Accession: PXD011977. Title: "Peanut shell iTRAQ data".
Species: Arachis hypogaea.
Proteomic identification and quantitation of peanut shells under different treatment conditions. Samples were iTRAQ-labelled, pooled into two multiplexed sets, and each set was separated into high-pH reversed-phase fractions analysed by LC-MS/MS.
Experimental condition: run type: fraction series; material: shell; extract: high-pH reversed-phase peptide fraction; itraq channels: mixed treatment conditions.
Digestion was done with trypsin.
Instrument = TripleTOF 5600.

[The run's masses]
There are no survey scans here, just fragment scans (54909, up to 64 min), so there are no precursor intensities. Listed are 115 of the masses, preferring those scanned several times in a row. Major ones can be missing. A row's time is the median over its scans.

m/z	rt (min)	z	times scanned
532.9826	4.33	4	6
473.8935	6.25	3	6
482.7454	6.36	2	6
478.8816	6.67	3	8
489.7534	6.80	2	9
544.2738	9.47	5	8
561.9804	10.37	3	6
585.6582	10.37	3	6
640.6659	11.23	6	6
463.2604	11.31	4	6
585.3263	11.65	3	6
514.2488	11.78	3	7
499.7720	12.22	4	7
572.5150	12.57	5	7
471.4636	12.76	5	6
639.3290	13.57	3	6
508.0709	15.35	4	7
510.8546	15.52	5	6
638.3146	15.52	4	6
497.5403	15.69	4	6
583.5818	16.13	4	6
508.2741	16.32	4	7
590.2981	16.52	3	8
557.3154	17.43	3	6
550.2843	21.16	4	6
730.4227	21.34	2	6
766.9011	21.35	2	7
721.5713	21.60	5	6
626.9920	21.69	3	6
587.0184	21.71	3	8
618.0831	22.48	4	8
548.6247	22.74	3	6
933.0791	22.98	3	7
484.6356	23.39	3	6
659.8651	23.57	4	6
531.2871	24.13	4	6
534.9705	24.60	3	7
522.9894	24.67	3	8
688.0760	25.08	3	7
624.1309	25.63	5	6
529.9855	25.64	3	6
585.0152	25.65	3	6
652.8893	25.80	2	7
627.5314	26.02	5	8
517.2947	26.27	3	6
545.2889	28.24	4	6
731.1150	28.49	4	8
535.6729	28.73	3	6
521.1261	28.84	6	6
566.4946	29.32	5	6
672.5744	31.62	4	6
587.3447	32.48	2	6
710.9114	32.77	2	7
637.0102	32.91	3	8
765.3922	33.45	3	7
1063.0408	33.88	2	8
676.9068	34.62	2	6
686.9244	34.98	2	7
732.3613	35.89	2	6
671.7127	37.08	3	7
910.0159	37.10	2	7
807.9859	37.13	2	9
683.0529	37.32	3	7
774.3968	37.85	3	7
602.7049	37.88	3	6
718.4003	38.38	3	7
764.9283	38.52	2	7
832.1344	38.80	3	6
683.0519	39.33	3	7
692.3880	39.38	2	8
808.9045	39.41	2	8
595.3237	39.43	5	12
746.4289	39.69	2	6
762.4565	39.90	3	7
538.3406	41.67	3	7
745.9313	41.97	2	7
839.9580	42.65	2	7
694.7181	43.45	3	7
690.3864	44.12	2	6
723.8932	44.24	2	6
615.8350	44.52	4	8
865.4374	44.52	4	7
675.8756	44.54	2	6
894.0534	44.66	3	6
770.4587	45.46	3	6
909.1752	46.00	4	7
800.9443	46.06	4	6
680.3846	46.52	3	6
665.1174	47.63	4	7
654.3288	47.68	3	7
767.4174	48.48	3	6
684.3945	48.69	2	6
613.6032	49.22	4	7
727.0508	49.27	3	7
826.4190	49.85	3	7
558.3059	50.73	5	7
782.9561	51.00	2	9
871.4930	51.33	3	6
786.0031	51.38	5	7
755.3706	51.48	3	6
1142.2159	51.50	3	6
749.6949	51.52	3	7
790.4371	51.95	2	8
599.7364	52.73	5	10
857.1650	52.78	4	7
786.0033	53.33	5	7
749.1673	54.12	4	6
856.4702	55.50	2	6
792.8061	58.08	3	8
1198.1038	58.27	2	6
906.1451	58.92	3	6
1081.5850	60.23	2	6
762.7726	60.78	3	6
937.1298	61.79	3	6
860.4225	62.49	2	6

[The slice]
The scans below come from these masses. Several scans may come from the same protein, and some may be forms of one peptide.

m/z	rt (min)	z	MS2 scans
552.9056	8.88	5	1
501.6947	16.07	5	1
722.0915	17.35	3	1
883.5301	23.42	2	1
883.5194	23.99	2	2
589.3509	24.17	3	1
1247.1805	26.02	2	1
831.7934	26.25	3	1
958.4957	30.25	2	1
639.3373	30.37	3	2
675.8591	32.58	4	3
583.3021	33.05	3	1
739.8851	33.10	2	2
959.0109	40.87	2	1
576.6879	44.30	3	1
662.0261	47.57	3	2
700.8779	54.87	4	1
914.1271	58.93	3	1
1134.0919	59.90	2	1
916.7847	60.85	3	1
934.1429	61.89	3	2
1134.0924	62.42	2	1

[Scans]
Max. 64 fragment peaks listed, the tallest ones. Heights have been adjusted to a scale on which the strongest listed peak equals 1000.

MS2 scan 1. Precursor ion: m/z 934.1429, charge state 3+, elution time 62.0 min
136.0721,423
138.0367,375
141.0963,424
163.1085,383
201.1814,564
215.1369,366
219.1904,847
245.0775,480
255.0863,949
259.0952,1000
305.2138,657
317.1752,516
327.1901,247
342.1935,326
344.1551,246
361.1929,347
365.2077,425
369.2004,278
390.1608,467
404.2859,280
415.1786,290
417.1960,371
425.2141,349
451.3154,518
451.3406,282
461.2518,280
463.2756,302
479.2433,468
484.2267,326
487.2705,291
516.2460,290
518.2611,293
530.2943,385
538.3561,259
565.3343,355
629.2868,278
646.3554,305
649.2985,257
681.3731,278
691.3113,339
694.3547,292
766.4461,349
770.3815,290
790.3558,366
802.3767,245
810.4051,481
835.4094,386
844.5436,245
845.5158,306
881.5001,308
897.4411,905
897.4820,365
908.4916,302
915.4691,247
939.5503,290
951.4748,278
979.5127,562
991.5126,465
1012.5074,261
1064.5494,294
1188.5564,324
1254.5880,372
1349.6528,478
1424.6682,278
Explained peaks: 305.2138: whole tag, 451.3154: y1
Call: [+304.2054]-FAELSGN[+0.9840]NIFQGDIPPGSAEK[+304.2054] [very low]; alternatively [+304.2054]-FAELSGNN[+0.9840]IFQGDIPPGSAEK[+304.2054] [very low]; alternatively [+304.2054]-FAELSGNNIFQ[+0.9840]GDIPPGSAEK[+304.2054] [very low]

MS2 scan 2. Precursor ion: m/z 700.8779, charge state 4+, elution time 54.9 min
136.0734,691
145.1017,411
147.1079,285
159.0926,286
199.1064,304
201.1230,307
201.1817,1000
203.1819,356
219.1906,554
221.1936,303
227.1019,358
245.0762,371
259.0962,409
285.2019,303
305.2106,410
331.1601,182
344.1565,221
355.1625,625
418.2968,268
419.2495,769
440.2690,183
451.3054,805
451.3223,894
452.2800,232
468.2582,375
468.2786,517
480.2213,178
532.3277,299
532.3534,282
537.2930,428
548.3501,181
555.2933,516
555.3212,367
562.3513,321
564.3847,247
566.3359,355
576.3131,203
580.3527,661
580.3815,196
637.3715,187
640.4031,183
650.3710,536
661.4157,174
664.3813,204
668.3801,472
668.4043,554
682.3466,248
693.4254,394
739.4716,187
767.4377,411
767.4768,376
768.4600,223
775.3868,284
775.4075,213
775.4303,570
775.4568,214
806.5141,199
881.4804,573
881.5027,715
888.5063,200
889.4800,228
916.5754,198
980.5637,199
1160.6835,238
Explained peaks: 136.0734: immonium Y, 305.2106: whole tag, 355.1625: int. PEQ, 451.3223: y1, 468.2786: b1, 532.3277: y6++, 537.2930: b2-H2O, 562.3513: y2-H2O, 580.3527: y2, 640.4031: a3, 650.3710: b3-H2O, 668.3801: b3, 806.5141: y4, 881.5027: b5, 916.5754: y5-H2O, 980.5637: b6, 1160.6835: y7
Call: [+304.2054]-YSLVNVADEMLTPEQLIEK[+304.2054] [high]

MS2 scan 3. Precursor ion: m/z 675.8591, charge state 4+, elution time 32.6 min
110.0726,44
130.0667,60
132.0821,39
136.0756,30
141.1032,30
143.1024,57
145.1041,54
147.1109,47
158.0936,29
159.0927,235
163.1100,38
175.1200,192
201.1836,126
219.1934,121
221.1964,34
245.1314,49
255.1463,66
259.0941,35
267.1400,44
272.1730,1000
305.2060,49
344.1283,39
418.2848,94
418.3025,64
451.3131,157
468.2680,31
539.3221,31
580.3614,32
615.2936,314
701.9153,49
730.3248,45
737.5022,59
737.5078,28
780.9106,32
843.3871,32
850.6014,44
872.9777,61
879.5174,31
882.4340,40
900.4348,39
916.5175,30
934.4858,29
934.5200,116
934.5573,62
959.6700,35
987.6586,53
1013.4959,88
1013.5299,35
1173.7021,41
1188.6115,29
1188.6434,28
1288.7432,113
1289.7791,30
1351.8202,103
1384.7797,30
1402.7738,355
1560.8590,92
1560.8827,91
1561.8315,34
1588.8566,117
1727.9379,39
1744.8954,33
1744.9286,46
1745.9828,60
Explained peaks: 110.0726: immonium H, 158.0936: y1-NH3, 159.0927: immonium W, 175.1200: y1, 255.1463: y2-NH3, 272.1730: y2, 344.1283: int. DPM, 468.2680: b7+++, 615.2936: y5, 730.3248: y6, 737.5078: b1, 843.3871: y7, 850.6014: b2, 872.9777: b10++, 959.6700: a3, 987.6586: b3, 1013.4959: y9, 1173.7021: b5, 1288.7432: b6, 1384.7797: b7-H2O, 1402.7738: b7, 1560.8590: a8, 1588.8566: b8, 1727.9379: b10-NH3, 1744.9286: b10
Call: [+304.2054]-K[+304.2054]LHGEDNWVGLLDPMDPR [high]

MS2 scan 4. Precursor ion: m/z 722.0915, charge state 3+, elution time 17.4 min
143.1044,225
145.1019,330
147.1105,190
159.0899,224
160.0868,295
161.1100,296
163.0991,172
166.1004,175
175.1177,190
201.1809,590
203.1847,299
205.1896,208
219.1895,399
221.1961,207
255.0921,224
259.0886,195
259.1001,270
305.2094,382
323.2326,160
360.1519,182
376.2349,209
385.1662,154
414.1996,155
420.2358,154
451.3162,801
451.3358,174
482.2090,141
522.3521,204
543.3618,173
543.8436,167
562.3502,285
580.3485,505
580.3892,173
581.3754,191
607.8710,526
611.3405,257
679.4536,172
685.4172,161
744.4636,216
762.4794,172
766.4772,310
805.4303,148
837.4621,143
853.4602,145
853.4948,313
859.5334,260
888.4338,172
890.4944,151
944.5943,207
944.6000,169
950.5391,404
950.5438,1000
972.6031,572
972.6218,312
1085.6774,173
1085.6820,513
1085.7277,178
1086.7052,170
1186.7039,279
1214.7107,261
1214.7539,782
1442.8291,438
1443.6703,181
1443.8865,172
Explained peaks: 451.3162: y1, 543.3618: b7++, 562.3502: y2-H2O, 607.8710: b8++, 744.4636: b4-H2O, 762.4794: b4, 853.4948: y5, 859.5334: b5, 950.5438: y6, 972.6218: b6, 1085.6820: b7, 1214.7539: b8
Call: [+304.2054]-RITSPLLEPSSVEK[+304.2054] [high]

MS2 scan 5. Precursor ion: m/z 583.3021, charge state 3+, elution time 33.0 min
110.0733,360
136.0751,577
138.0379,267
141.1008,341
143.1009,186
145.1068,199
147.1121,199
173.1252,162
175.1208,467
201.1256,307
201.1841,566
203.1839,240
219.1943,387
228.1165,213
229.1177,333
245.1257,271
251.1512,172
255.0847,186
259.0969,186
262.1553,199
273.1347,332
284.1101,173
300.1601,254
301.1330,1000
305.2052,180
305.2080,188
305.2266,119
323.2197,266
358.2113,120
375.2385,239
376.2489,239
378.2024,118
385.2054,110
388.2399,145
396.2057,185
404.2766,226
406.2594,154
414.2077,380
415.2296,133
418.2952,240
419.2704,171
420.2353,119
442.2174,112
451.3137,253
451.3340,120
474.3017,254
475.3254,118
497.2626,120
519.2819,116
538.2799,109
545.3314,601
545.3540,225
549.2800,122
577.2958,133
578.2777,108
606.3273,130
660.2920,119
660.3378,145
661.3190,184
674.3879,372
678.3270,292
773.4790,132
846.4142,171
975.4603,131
Explained peaks: 110.0733: immonium H, 136.0751: immonium Y, 175.1208: y1, 201.1256: int. IS, 229.1177: int. EV, 245.1257: y2-NH3, 251.1512: int. HL, 262.1553: y2, 273.1347: a2, 301.1330: b2, 358.2113: y3-NH3, 375.2385: y3, 378.2024: int. LYT, 396.2057: b3-H2O, 414.2077: b3, 474.3017: y4, 545.3314: y5, 577.2958: parent-H2O+++, 674.3879: y6, 678.3270: b5, 846.4142: b7, 975.4603: b8
Call: YHLYTPAEVEAVISR [high]

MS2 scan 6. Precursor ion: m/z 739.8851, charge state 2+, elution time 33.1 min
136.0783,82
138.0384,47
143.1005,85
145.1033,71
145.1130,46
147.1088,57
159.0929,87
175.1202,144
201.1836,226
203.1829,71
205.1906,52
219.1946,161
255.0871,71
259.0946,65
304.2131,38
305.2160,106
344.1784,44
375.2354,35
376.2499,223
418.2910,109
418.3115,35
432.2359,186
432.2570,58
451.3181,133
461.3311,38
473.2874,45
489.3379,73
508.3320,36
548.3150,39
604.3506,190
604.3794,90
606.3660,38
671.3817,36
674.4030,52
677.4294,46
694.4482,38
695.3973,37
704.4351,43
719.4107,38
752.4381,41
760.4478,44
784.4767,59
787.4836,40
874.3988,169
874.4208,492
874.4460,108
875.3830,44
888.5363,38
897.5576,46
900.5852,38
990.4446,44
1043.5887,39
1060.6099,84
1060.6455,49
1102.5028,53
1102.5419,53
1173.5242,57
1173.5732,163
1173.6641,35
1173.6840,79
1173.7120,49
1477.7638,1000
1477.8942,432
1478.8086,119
Explained peaks: 159.0929: immonium W, 175.1202: y1, 344.1784: y2-NH3, 376.2499: b1, 432.2359: y3, 461.3311: a2, 489.3379: b2, 604.3506: b3, 874.4208: y7, 1102.5419: y9
Call: [+304.2054]-ALDPVMDAWR as its M+1 isotope [fairly high]

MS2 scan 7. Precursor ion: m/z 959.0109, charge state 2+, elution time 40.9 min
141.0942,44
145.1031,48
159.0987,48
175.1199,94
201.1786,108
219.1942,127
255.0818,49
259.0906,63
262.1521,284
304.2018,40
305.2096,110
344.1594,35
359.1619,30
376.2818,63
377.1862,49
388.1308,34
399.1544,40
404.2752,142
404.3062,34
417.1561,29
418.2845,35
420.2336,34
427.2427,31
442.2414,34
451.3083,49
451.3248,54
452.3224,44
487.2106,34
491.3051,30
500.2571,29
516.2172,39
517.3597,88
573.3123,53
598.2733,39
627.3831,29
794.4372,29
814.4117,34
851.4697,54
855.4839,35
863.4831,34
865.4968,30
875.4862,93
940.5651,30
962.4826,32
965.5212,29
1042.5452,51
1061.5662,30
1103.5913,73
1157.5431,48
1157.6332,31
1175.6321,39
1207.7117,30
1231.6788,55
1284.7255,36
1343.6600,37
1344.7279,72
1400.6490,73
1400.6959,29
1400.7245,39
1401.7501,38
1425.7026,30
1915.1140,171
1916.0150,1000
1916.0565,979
Explained peaks: 175.1199: y1, 262.1521: y2, 305.2096: whole tag, 359.1619: y3-H2O, 376.2818: a1, 404.2752: b1, 517.3597: b2, 875.4862: b5, 1042.5452: y9, 1103.5913: b7, 1231.6788: b8, 1343.6600: y11, 1344.7279: b9, 1400.6959: y12
Call: [+304.2054]-VIGWDIDQLPVN[+0.9840]SR [fairly high]

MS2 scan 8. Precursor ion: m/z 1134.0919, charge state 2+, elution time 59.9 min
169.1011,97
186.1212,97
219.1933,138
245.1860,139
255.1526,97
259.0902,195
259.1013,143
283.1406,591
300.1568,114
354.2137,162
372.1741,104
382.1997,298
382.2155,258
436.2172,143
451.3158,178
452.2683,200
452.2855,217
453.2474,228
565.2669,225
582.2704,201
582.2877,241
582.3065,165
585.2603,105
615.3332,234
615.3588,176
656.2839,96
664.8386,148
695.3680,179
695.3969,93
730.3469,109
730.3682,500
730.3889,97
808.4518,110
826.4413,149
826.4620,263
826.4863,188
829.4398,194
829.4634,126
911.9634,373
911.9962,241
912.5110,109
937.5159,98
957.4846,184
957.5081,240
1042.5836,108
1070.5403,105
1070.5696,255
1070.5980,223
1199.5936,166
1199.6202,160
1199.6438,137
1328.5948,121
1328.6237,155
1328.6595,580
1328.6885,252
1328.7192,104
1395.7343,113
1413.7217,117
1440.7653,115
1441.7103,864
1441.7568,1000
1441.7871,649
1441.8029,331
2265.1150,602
Explained peaks: 245.1860: y2, 283.1406: int. PAN, 300.1568: int. VAE, 372.1741: int. IEE, 452.2855: b1, 453.2474: int. PANVA, 582.2877: int. PANVAE, 615.3332: b2, 730.3682: b3, 808.4518: y8-H2O, 826.4620: y8, 829.4398: b4, 957.5081: b5, 1042.5836: a6, 1070.5696: b6, 1199.6202: b7, 1328.6595: b8, 1441.7568: b9
Call: [+304.2054]-FYN[+0.9840]VQIEELPANVAELL [high]

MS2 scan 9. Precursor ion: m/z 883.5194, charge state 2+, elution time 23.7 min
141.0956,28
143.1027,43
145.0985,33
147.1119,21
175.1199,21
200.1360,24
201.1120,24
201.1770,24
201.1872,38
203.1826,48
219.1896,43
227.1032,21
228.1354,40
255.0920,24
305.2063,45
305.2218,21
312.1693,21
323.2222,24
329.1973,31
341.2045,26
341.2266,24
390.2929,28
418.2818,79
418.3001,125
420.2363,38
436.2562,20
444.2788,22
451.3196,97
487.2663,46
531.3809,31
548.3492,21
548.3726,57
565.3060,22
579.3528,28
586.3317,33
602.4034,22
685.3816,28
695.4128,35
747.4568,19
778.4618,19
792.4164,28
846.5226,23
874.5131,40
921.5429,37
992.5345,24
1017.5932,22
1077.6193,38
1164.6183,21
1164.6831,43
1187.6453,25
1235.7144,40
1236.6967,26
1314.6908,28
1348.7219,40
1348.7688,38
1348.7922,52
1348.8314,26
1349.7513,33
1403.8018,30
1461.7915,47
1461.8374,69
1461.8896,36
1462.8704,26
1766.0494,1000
Explained peaks: 175.1199: y1, 312.1693: y3-NH3, 329.1973: y3, 418.3001: b1, 487.2663: y5, 531.3809: b2, 586.3317: y6, 874.5131: parent-H2O++, 921.5429: y9, 1077.6193: y11, 1235.7144: y13, 1348.7688: y14
Call: [+304.2054]-ILASGVHVVVGTPGR [fairly high]

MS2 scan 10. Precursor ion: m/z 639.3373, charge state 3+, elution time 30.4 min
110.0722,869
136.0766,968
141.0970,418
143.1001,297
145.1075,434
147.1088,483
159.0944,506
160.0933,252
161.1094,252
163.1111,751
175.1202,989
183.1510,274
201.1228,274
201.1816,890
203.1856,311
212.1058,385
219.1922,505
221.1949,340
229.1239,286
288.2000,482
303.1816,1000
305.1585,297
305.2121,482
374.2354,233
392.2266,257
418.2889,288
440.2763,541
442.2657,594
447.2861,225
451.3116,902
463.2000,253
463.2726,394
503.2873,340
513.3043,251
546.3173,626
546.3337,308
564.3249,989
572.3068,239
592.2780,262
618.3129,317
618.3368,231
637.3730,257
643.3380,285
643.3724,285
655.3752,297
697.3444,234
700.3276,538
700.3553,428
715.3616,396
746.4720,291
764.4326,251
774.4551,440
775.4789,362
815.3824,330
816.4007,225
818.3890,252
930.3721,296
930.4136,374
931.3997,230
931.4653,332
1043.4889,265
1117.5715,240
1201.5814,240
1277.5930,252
Explained peaks: 136.0766: immonium Y, 175.1202: y1, 305.1585: y2-NH3, 305.2121: whole tag, 463.2726: b2, 546.3173: b3-H2O, 564.3249: b3, 643.3724: b4-H2O, 700.3276: y6, 746.4720: a5, 774.4551: b5, 815.3824: y7, 930.4136: y8, 1043.4889: y9
Call: [+304.2054]-SATPLVIDN[+0.9840]GASYFR [fairly high]

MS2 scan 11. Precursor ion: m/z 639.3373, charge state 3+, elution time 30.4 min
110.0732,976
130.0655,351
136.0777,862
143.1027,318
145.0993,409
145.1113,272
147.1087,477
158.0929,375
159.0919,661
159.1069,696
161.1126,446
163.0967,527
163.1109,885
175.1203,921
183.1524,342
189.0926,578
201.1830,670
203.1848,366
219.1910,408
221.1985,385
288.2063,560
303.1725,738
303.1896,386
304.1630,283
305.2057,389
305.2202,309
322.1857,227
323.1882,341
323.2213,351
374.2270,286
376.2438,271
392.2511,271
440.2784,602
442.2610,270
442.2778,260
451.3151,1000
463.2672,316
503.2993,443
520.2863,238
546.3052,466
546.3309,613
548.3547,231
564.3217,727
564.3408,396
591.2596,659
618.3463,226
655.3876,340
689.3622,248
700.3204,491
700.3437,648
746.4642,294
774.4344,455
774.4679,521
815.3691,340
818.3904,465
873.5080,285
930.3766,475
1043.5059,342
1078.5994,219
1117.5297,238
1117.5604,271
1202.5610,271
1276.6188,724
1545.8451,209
The same precursor as scan 10 and at about the same time. The peaks in common include that scan's b3, b5, y1, y6 and y7.
Explained peaks: 136.0777: immonium Y, 158.0929: y1-NH3, 175.1203: y1, 322.1857: y2, 392.2511: b1, 564.3217: b3, 700.3437: y6, 774.4679: b5, 815.3691: y7, 930.3766: y8
Call: [+304.2054]-SATPLVIDN[+0.9840]GASYFR [high]

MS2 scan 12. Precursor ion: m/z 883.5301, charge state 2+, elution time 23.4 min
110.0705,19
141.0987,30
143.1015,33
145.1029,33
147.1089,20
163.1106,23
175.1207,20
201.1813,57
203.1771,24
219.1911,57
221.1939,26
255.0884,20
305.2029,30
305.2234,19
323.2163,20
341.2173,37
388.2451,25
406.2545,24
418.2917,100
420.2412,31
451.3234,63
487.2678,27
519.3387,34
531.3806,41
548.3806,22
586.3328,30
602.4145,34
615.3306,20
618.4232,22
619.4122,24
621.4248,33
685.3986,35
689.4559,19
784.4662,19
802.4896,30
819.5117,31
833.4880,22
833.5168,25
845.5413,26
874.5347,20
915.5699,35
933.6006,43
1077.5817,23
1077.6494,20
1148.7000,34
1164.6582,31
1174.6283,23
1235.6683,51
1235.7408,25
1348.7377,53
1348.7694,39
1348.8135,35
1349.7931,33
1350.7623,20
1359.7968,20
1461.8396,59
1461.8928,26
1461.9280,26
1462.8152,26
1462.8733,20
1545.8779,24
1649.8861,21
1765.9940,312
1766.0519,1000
Same precursor as scan 9 and at about the same time. The peaks in common include that scan's b1, b2, y1, y5, y6 and y14.
Explained peaks: 110.0705: immonium H, 175.1207: y1, 418.2917: b1, 487.2678: y5, 531.3806: b2, 586.3328: y6, 602.4145: b3, 685.3986: y7, 689.4559: b4, 784.4662: y8, 845.5413: b6, 874.5347: parent-H2O++, 1164.6582: y12, 1235.6683: y13, 1348.7694: y14, 1766.0519: parent
Call: [+304.2054]-ILASGVHVVVGTPGR [high]

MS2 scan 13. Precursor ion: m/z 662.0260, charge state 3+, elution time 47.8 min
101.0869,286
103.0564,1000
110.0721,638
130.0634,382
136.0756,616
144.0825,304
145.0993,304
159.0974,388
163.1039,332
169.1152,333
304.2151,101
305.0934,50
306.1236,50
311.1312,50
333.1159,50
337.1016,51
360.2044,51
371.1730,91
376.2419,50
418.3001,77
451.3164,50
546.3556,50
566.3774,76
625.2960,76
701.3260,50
Explained peaks: none made
Call: unassigned

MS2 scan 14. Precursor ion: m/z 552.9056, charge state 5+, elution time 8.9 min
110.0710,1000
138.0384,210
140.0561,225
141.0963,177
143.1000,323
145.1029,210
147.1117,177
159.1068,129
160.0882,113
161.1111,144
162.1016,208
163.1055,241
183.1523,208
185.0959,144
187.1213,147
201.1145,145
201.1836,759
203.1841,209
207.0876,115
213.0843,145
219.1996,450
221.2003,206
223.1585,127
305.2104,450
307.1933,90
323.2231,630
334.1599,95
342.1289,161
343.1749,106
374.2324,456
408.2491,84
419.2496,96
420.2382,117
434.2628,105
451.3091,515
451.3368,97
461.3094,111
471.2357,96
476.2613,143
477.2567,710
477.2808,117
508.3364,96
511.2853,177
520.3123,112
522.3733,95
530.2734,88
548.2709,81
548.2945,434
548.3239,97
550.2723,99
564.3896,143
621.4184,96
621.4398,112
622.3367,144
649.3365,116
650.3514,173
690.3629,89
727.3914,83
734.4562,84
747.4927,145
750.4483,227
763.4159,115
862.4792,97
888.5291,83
Explained peaks: none made
Call: unassigned

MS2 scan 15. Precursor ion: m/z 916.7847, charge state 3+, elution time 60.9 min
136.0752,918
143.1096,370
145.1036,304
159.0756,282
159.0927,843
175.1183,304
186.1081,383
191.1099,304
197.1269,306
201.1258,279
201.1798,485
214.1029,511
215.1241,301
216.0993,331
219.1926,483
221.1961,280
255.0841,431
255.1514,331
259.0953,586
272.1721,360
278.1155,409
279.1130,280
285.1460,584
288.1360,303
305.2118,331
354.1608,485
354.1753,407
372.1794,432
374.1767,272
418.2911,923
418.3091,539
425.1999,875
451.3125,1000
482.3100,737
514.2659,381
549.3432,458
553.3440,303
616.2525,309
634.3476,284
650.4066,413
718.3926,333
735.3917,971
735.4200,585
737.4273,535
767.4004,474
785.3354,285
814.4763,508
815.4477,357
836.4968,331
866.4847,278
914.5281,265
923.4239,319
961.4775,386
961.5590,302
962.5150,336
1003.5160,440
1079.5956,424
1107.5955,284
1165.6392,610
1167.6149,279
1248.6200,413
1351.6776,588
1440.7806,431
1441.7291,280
Explained peaks: none made
Call: unidentified

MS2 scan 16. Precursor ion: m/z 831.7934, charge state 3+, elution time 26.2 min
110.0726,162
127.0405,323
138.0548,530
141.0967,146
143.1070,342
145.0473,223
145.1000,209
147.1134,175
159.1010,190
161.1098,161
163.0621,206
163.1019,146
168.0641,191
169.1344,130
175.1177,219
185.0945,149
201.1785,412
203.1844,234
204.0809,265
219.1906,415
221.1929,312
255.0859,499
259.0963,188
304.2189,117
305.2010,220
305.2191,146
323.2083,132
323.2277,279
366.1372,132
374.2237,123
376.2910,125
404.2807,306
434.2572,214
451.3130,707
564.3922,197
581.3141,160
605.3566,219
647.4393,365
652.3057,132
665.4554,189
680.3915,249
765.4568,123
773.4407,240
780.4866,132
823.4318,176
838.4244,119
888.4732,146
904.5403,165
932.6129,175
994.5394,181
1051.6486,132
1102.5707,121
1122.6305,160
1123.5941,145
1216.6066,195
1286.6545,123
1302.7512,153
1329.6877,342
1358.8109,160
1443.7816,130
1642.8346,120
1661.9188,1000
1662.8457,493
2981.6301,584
Explained peaks: 376.2910: a1, 404.2807: b1, 451.3130: y1, 605.3566: b3, 647.4393: y3, 773.4407: b5, 904.5403: y6, 1102.5707: b9, 1216.6066: b10, 1329.6877: b11
Call: [+304.2054]-VSNPAGGQSNILFGEAPVK[+304.2054] [high]

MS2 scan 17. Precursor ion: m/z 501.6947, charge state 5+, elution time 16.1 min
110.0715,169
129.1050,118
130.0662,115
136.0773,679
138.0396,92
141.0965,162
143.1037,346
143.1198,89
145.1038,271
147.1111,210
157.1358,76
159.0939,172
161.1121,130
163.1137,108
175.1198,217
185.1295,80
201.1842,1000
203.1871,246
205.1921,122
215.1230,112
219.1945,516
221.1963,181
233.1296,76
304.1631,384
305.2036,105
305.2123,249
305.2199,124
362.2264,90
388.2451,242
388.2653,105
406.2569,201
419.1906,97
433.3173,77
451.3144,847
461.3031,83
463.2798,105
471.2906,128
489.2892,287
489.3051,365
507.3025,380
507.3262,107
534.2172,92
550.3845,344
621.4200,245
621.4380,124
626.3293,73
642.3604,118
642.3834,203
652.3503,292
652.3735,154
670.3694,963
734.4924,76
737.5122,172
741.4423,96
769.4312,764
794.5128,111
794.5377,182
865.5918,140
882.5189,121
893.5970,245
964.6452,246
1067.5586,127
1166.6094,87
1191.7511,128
Explained peaks: 175.1198: y1, 304.1631: y2, 305.2123: whole tag, 419.1906: y3, 534.2172: y4, 737.5122: b1, 794.5377: b2, 893.5970: b3, 964.6452: b4, 1067.5586: y6
Call: [+304.2054]-K[+304.2054]GVAINFVTK[+304.2054]DDER [fairly high]

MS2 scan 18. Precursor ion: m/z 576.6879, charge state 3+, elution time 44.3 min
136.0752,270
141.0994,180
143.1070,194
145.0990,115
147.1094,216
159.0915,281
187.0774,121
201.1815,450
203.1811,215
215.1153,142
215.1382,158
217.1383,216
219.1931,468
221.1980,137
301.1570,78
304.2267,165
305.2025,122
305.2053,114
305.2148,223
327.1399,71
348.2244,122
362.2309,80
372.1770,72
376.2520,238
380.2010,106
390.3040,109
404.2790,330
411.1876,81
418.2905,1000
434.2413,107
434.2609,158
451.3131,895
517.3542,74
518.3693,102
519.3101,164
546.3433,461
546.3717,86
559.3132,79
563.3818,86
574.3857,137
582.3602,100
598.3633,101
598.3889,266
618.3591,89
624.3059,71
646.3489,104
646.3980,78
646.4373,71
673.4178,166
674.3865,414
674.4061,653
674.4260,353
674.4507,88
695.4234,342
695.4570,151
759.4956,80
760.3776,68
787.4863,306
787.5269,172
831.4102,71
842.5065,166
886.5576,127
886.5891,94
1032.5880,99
Explained peaks: 348.2244: y3++, 390.3040: a1, 418.2905: b1, 451.3131: y1, 518.3693: a2, 519.3101: y6-NH3++, 546.3433: b2, 598.3889: y2, 674.4061: b3, 695.4234: y3, 759.4956: a4, 787.4863: b4, 842.5065: y4, 886.5576: b5
Call: [+304.2054]-LQQLVFPFK[+304.2054] [high]

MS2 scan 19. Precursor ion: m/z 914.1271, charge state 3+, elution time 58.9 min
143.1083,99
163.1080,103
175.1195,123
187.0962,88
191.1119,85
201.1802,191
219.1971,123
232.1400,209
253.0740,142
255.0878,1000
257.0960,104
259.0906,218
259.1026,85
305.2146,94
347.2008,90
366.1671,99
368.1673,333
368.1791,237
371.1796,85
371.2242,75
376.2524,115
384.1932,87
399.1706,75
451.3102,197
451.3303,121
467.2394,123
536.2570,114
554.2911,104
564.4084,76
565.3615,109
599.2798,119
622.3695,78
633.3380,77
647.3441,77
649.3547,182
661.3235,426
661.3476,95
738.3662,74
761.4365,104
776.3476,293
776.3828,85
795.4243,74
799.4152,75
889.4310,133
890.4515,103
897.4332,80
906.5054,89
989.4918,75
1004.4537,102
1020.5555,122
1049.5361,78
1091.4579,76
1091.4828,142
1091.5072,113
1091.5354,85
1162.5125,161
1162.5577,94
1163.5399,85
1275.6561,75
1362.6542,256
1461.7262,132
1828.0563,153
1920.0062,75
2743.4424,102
Explained peaks: none made
Call: unassigned

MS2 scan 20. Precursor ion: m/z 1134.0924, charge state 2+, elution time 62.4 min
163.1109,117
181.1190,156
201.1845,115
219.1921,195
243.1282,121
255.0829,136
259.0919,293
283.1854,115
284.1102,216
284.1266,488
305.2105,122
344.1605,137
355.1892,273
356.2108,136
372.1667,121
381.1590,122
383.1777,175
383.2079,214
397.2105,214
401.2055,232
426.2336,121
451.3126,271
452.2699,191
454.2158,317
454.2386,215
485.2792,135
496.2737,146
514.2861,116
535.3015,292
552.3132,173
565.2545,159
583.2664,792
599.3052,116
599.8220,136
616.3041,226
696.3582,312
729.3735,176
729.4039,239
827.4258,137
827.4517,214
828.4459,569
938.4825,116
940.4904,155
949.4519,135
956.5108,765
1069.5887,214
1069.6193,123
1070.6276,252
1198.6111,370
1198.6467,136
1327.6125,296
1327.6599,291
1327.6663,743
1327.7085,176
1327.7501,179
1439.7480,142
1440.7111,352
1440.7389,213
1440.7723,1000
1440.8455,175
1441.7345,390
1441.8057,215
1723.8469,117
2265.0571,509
Explained peaks: 305.2105: whole tag, 356.2108: y3-H2O, 452.2699: b1, 583.2664: int. PAN[+0.9840]VAE, 729.3735: b3, 827.4517: y8, 828.4459: b4, 938.4825: b5-H2O, 956.5108: b5, 1069.5887: b6, 1198.6111: y11, 1198.6467: b7, 1327.6663: b8, 1439.7480: y13, 1440.7389: y13 iso1, 1440.7723: b9, 1723.8469: b12
Call: [+304.2054]-FYNVQIEELPAN[+0.9840]VAELL [medium]

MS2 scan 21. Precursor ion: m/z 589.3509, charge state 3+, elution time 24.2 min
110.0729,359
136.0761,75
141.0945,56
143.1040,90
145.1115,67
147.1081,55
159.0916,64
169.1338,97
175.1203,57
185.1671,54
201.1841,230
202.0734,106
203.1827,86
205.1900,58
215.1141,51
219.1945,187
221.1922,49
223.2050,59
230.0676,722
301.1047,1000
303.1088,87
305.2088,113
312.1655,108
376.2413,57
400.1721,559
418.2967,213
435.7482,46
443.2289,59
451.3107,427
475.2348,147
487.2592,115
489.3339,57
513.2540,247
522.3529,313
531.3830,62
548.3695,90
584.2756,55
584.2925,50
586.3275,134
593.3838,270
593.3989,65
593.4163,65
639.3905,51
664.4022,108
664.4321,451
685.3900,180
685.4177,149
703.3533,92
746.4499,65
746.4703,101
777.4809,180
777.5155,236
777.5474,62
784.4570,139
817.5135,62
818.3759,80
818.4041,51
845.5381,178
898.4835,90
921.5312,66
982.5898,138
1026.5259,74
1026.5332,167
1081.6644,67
The same neutral mass as scan 9, at another charge and at about the same time. The peaks in common include scan 9's b1, b2, y1, y5, y6 and y9.
Explained peaks: 110.0729: immonium H, 175.1203: y1, 215.1141: y2-NH3, 312.1655: y3-NH3, 418.2967: b1, 487.2592: y5, 531.3830: b2, 586.3275: y6, 685.3900: y7, 746.4703: b5, 784.4570: y8, 845.5381: b6, 921.5312: y9, 982.5898: b7, 1081.6644: b8
Call: [+304.2054]-ILASGVHVVVGTPGR [high]

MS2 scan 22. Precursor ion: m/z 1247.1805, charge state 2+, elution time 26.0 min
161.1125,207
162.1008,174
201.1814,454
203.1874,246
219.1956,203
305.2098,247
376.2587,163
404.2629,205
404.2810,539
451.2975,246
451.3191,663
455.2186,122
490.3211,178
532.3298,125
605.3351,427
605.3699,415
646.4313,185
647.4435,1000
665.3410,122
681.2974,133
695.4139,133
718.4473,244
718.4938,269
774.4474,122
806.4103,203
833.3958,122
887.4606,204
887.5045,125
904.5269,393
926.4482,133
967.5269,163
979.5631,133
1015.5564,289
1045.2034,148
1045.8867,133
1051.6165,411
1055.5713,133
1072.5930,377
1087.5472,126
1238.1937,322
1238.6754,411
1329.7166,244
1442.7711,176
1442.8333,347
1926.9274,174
Same neutral mass as scan 16, at another charge and at about the same time. Recurring here: scan 16's b1, b3, b11, y1, y3 and y6.
Explained peaks: 404.2810: b1, 451.3191: y1, 605.3699: b3, 647.4435: y3, 718.4938: y4, 887.5045: b7, 904.5269: y6, 1015.5564: b8, 1051.6165: y7, 1238.1937: parent-H2O++, 1238.6754: parent-NH3++, 1329.7166: b11, 1442.7711: b12
Call: [+304.2054]-VSNPAGGQSNILFGEAPVK[+304.2054] [fairly high]

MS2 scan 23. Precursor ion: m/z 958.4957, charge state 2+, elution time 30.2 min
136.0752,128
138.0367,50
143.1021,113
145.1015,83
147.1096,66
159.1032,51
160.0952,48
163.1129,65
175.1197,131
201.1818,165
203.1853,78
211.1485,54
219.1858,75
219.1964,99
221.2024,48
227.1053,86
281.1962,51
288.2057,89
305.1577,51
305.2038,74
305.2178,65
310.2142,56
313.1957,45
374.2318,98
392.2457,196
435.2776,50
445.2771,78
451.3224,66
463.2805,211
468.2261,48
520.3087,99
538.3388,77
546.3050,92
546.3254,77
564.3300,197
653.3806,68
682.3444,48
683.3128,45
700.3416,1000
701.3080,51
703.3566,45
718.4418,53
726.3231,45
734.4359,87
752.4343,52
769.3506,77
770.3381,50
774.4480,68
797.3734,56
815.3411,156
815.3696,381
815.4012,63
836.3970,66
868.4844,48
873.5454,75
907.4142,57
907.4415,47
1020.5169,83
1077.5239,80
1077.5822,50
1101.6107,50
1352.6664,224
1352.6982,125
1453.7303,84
Same neutral mass as scan 10, in a different charge state and at about the same time. Recurring here: that scan's b2, b3, y1, y6 and y7.
Explained peaks: 136.0752: immonium Y, 175.1197: y1, 305.1577: y2-NH3, 310.2142: int. PLV, 392.2457: b1, 445.2771: b2-H2O, 463.2805: b2, 468.2261: y3-NH3, 546.3254: b3-H2O, 564.3300: b3, 683.3128: y6-NH3, 700.3416: y6, 815.3696: y7, 873.5454: b6, 1352.6982: y12, 1453.7303: y13
Call: [+304.2054]-SATPLVIDN[+0.9840]GASYFR [high]

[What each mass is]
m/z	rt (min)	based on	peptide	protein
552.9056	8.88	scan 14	unknown	-
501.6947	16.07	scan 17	[+304.2054]-K[+304.2054]GVAINFVTK[+304.2054]DDER	RNA helicase (A0A445CFQ1)
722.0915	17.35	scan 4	[+304.2054]-RITSPLLEPSSVEK[+304.2054]	Proteasome alpha-type subunits domain-containing protein (A0A444XVQ8)
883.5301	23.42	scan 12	[+304.2054]-ILASGVHVVVGTPGR	RNA helicase (A0A445CFQ1)
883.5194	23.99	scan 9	[+304.2054]-ILASGVHVVVGTPGR	RNA helicase (A0A445CFQ1)
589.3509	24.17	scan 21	[+304.2054]-ILASGVHVVVGTPGR	RNA helicase (A0A445CFQ1)
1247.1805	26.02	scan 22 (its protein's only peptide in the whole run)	[+304.2054]-VSNPAGGQSNILFGEAPVK[+304.2054]	DUF4057 domain-containing protein (A0A445B915) (rests on one peptide)
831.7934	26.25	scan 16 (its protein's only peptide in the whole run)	[+304.2054]-VSNPAGGQSNILFGEAPVK[+304.2054]	DUF4057 domain-containing protein (A0A445B915) (rests on one peptide)
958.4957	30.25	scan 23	[+304.2054]-SATPLVIDN[+0.9840]GASYFR	Actin-related protein 5 (A0A444ZW67)
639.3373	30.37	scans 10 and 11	[+304.2054]-SATPLVIDN[+0.9840]GASYFR	Actin-related protein 5 (A0A444ZW67)
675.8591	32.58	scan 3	[+304.2054]-K[+304.2054]LHGEDNWVGLLDPMDPR	Fungal lipase-type domain-containing protein (A0A444YGN1)
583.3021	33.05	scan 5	YHLYTPAEVEAVISR	Proteasome alpha-type subunits domain-containing protein (A0A444XVQ8)
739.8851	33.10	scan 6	[+304.2054]-ALDPVMDAWR as its M+1 isotope	Actin-related protein 5 (A0A444ZW67)
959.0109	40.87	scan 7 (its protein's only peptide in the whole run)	[+304.2054]-VIGWDIDQLPVN[+0.9840]SR	Uncharacterized protein (A0A445CI65) (rests on one peptide)
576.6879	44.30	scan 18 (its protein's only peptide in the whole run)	[+304.2054]-LQQLVFPFK[+304.2054]	allene-oxide cyclase (A0A444Z3D7) (rests on one peptide)
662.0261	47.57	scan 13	unknown	-
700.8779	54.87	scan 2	[+304.2054]-YSLVNVADEMLTPEQLIEK[+304.2054]	Actin-related protein 5 (A0A444ZW67)
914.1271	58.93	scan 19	unknown	-
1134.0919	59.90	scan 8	[+304.2054]-FYN[+0.9840]VQIEELPANVAELL	RNA helicase (A0A445CFQ1)
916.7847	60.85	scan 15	unknown	-
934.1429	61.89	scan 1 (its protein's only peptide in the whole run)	[+304.2054]-FAELSGN[+0.9840]NIFQGDIPPGSAEK[+304.2054] (only a guess)	DUF4057 domain-containing protein (A0A445B915), if the peptide is right (rests on one peptide)
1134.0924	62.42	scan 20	[+304.2054]-FYNVQIEELPAN[+0.9840]VAELL (uncertain)	RNA helicase (A0A445CFQ1), if the peptide is right

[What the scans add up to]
- Scans 2, 6, 10, 11 and 23: 3 peptides of Actin-related protein 5 (Ahy_B03g063042, A0A444ZW67). These scans cover residues 18-32, 385-403 and 675-684 of its 1186 residues.
- Scans 4 and 5: 2 peptides of Proteasome alpha-type subunits domain-containing protein (Ahy_B09g099764, A0A444XVQ8). These scans cover residues 103-116 and 340-354 of its 355 residues.
- Scans 8, 9, 12, 17 and 21: 3 peptides of RNA helicase (Ahy_A07g036260, A0A445CFQ1). These scans cover residues 578-592, 800-813 and 821-837 of its 837 residues. Scan 20 may belong here too.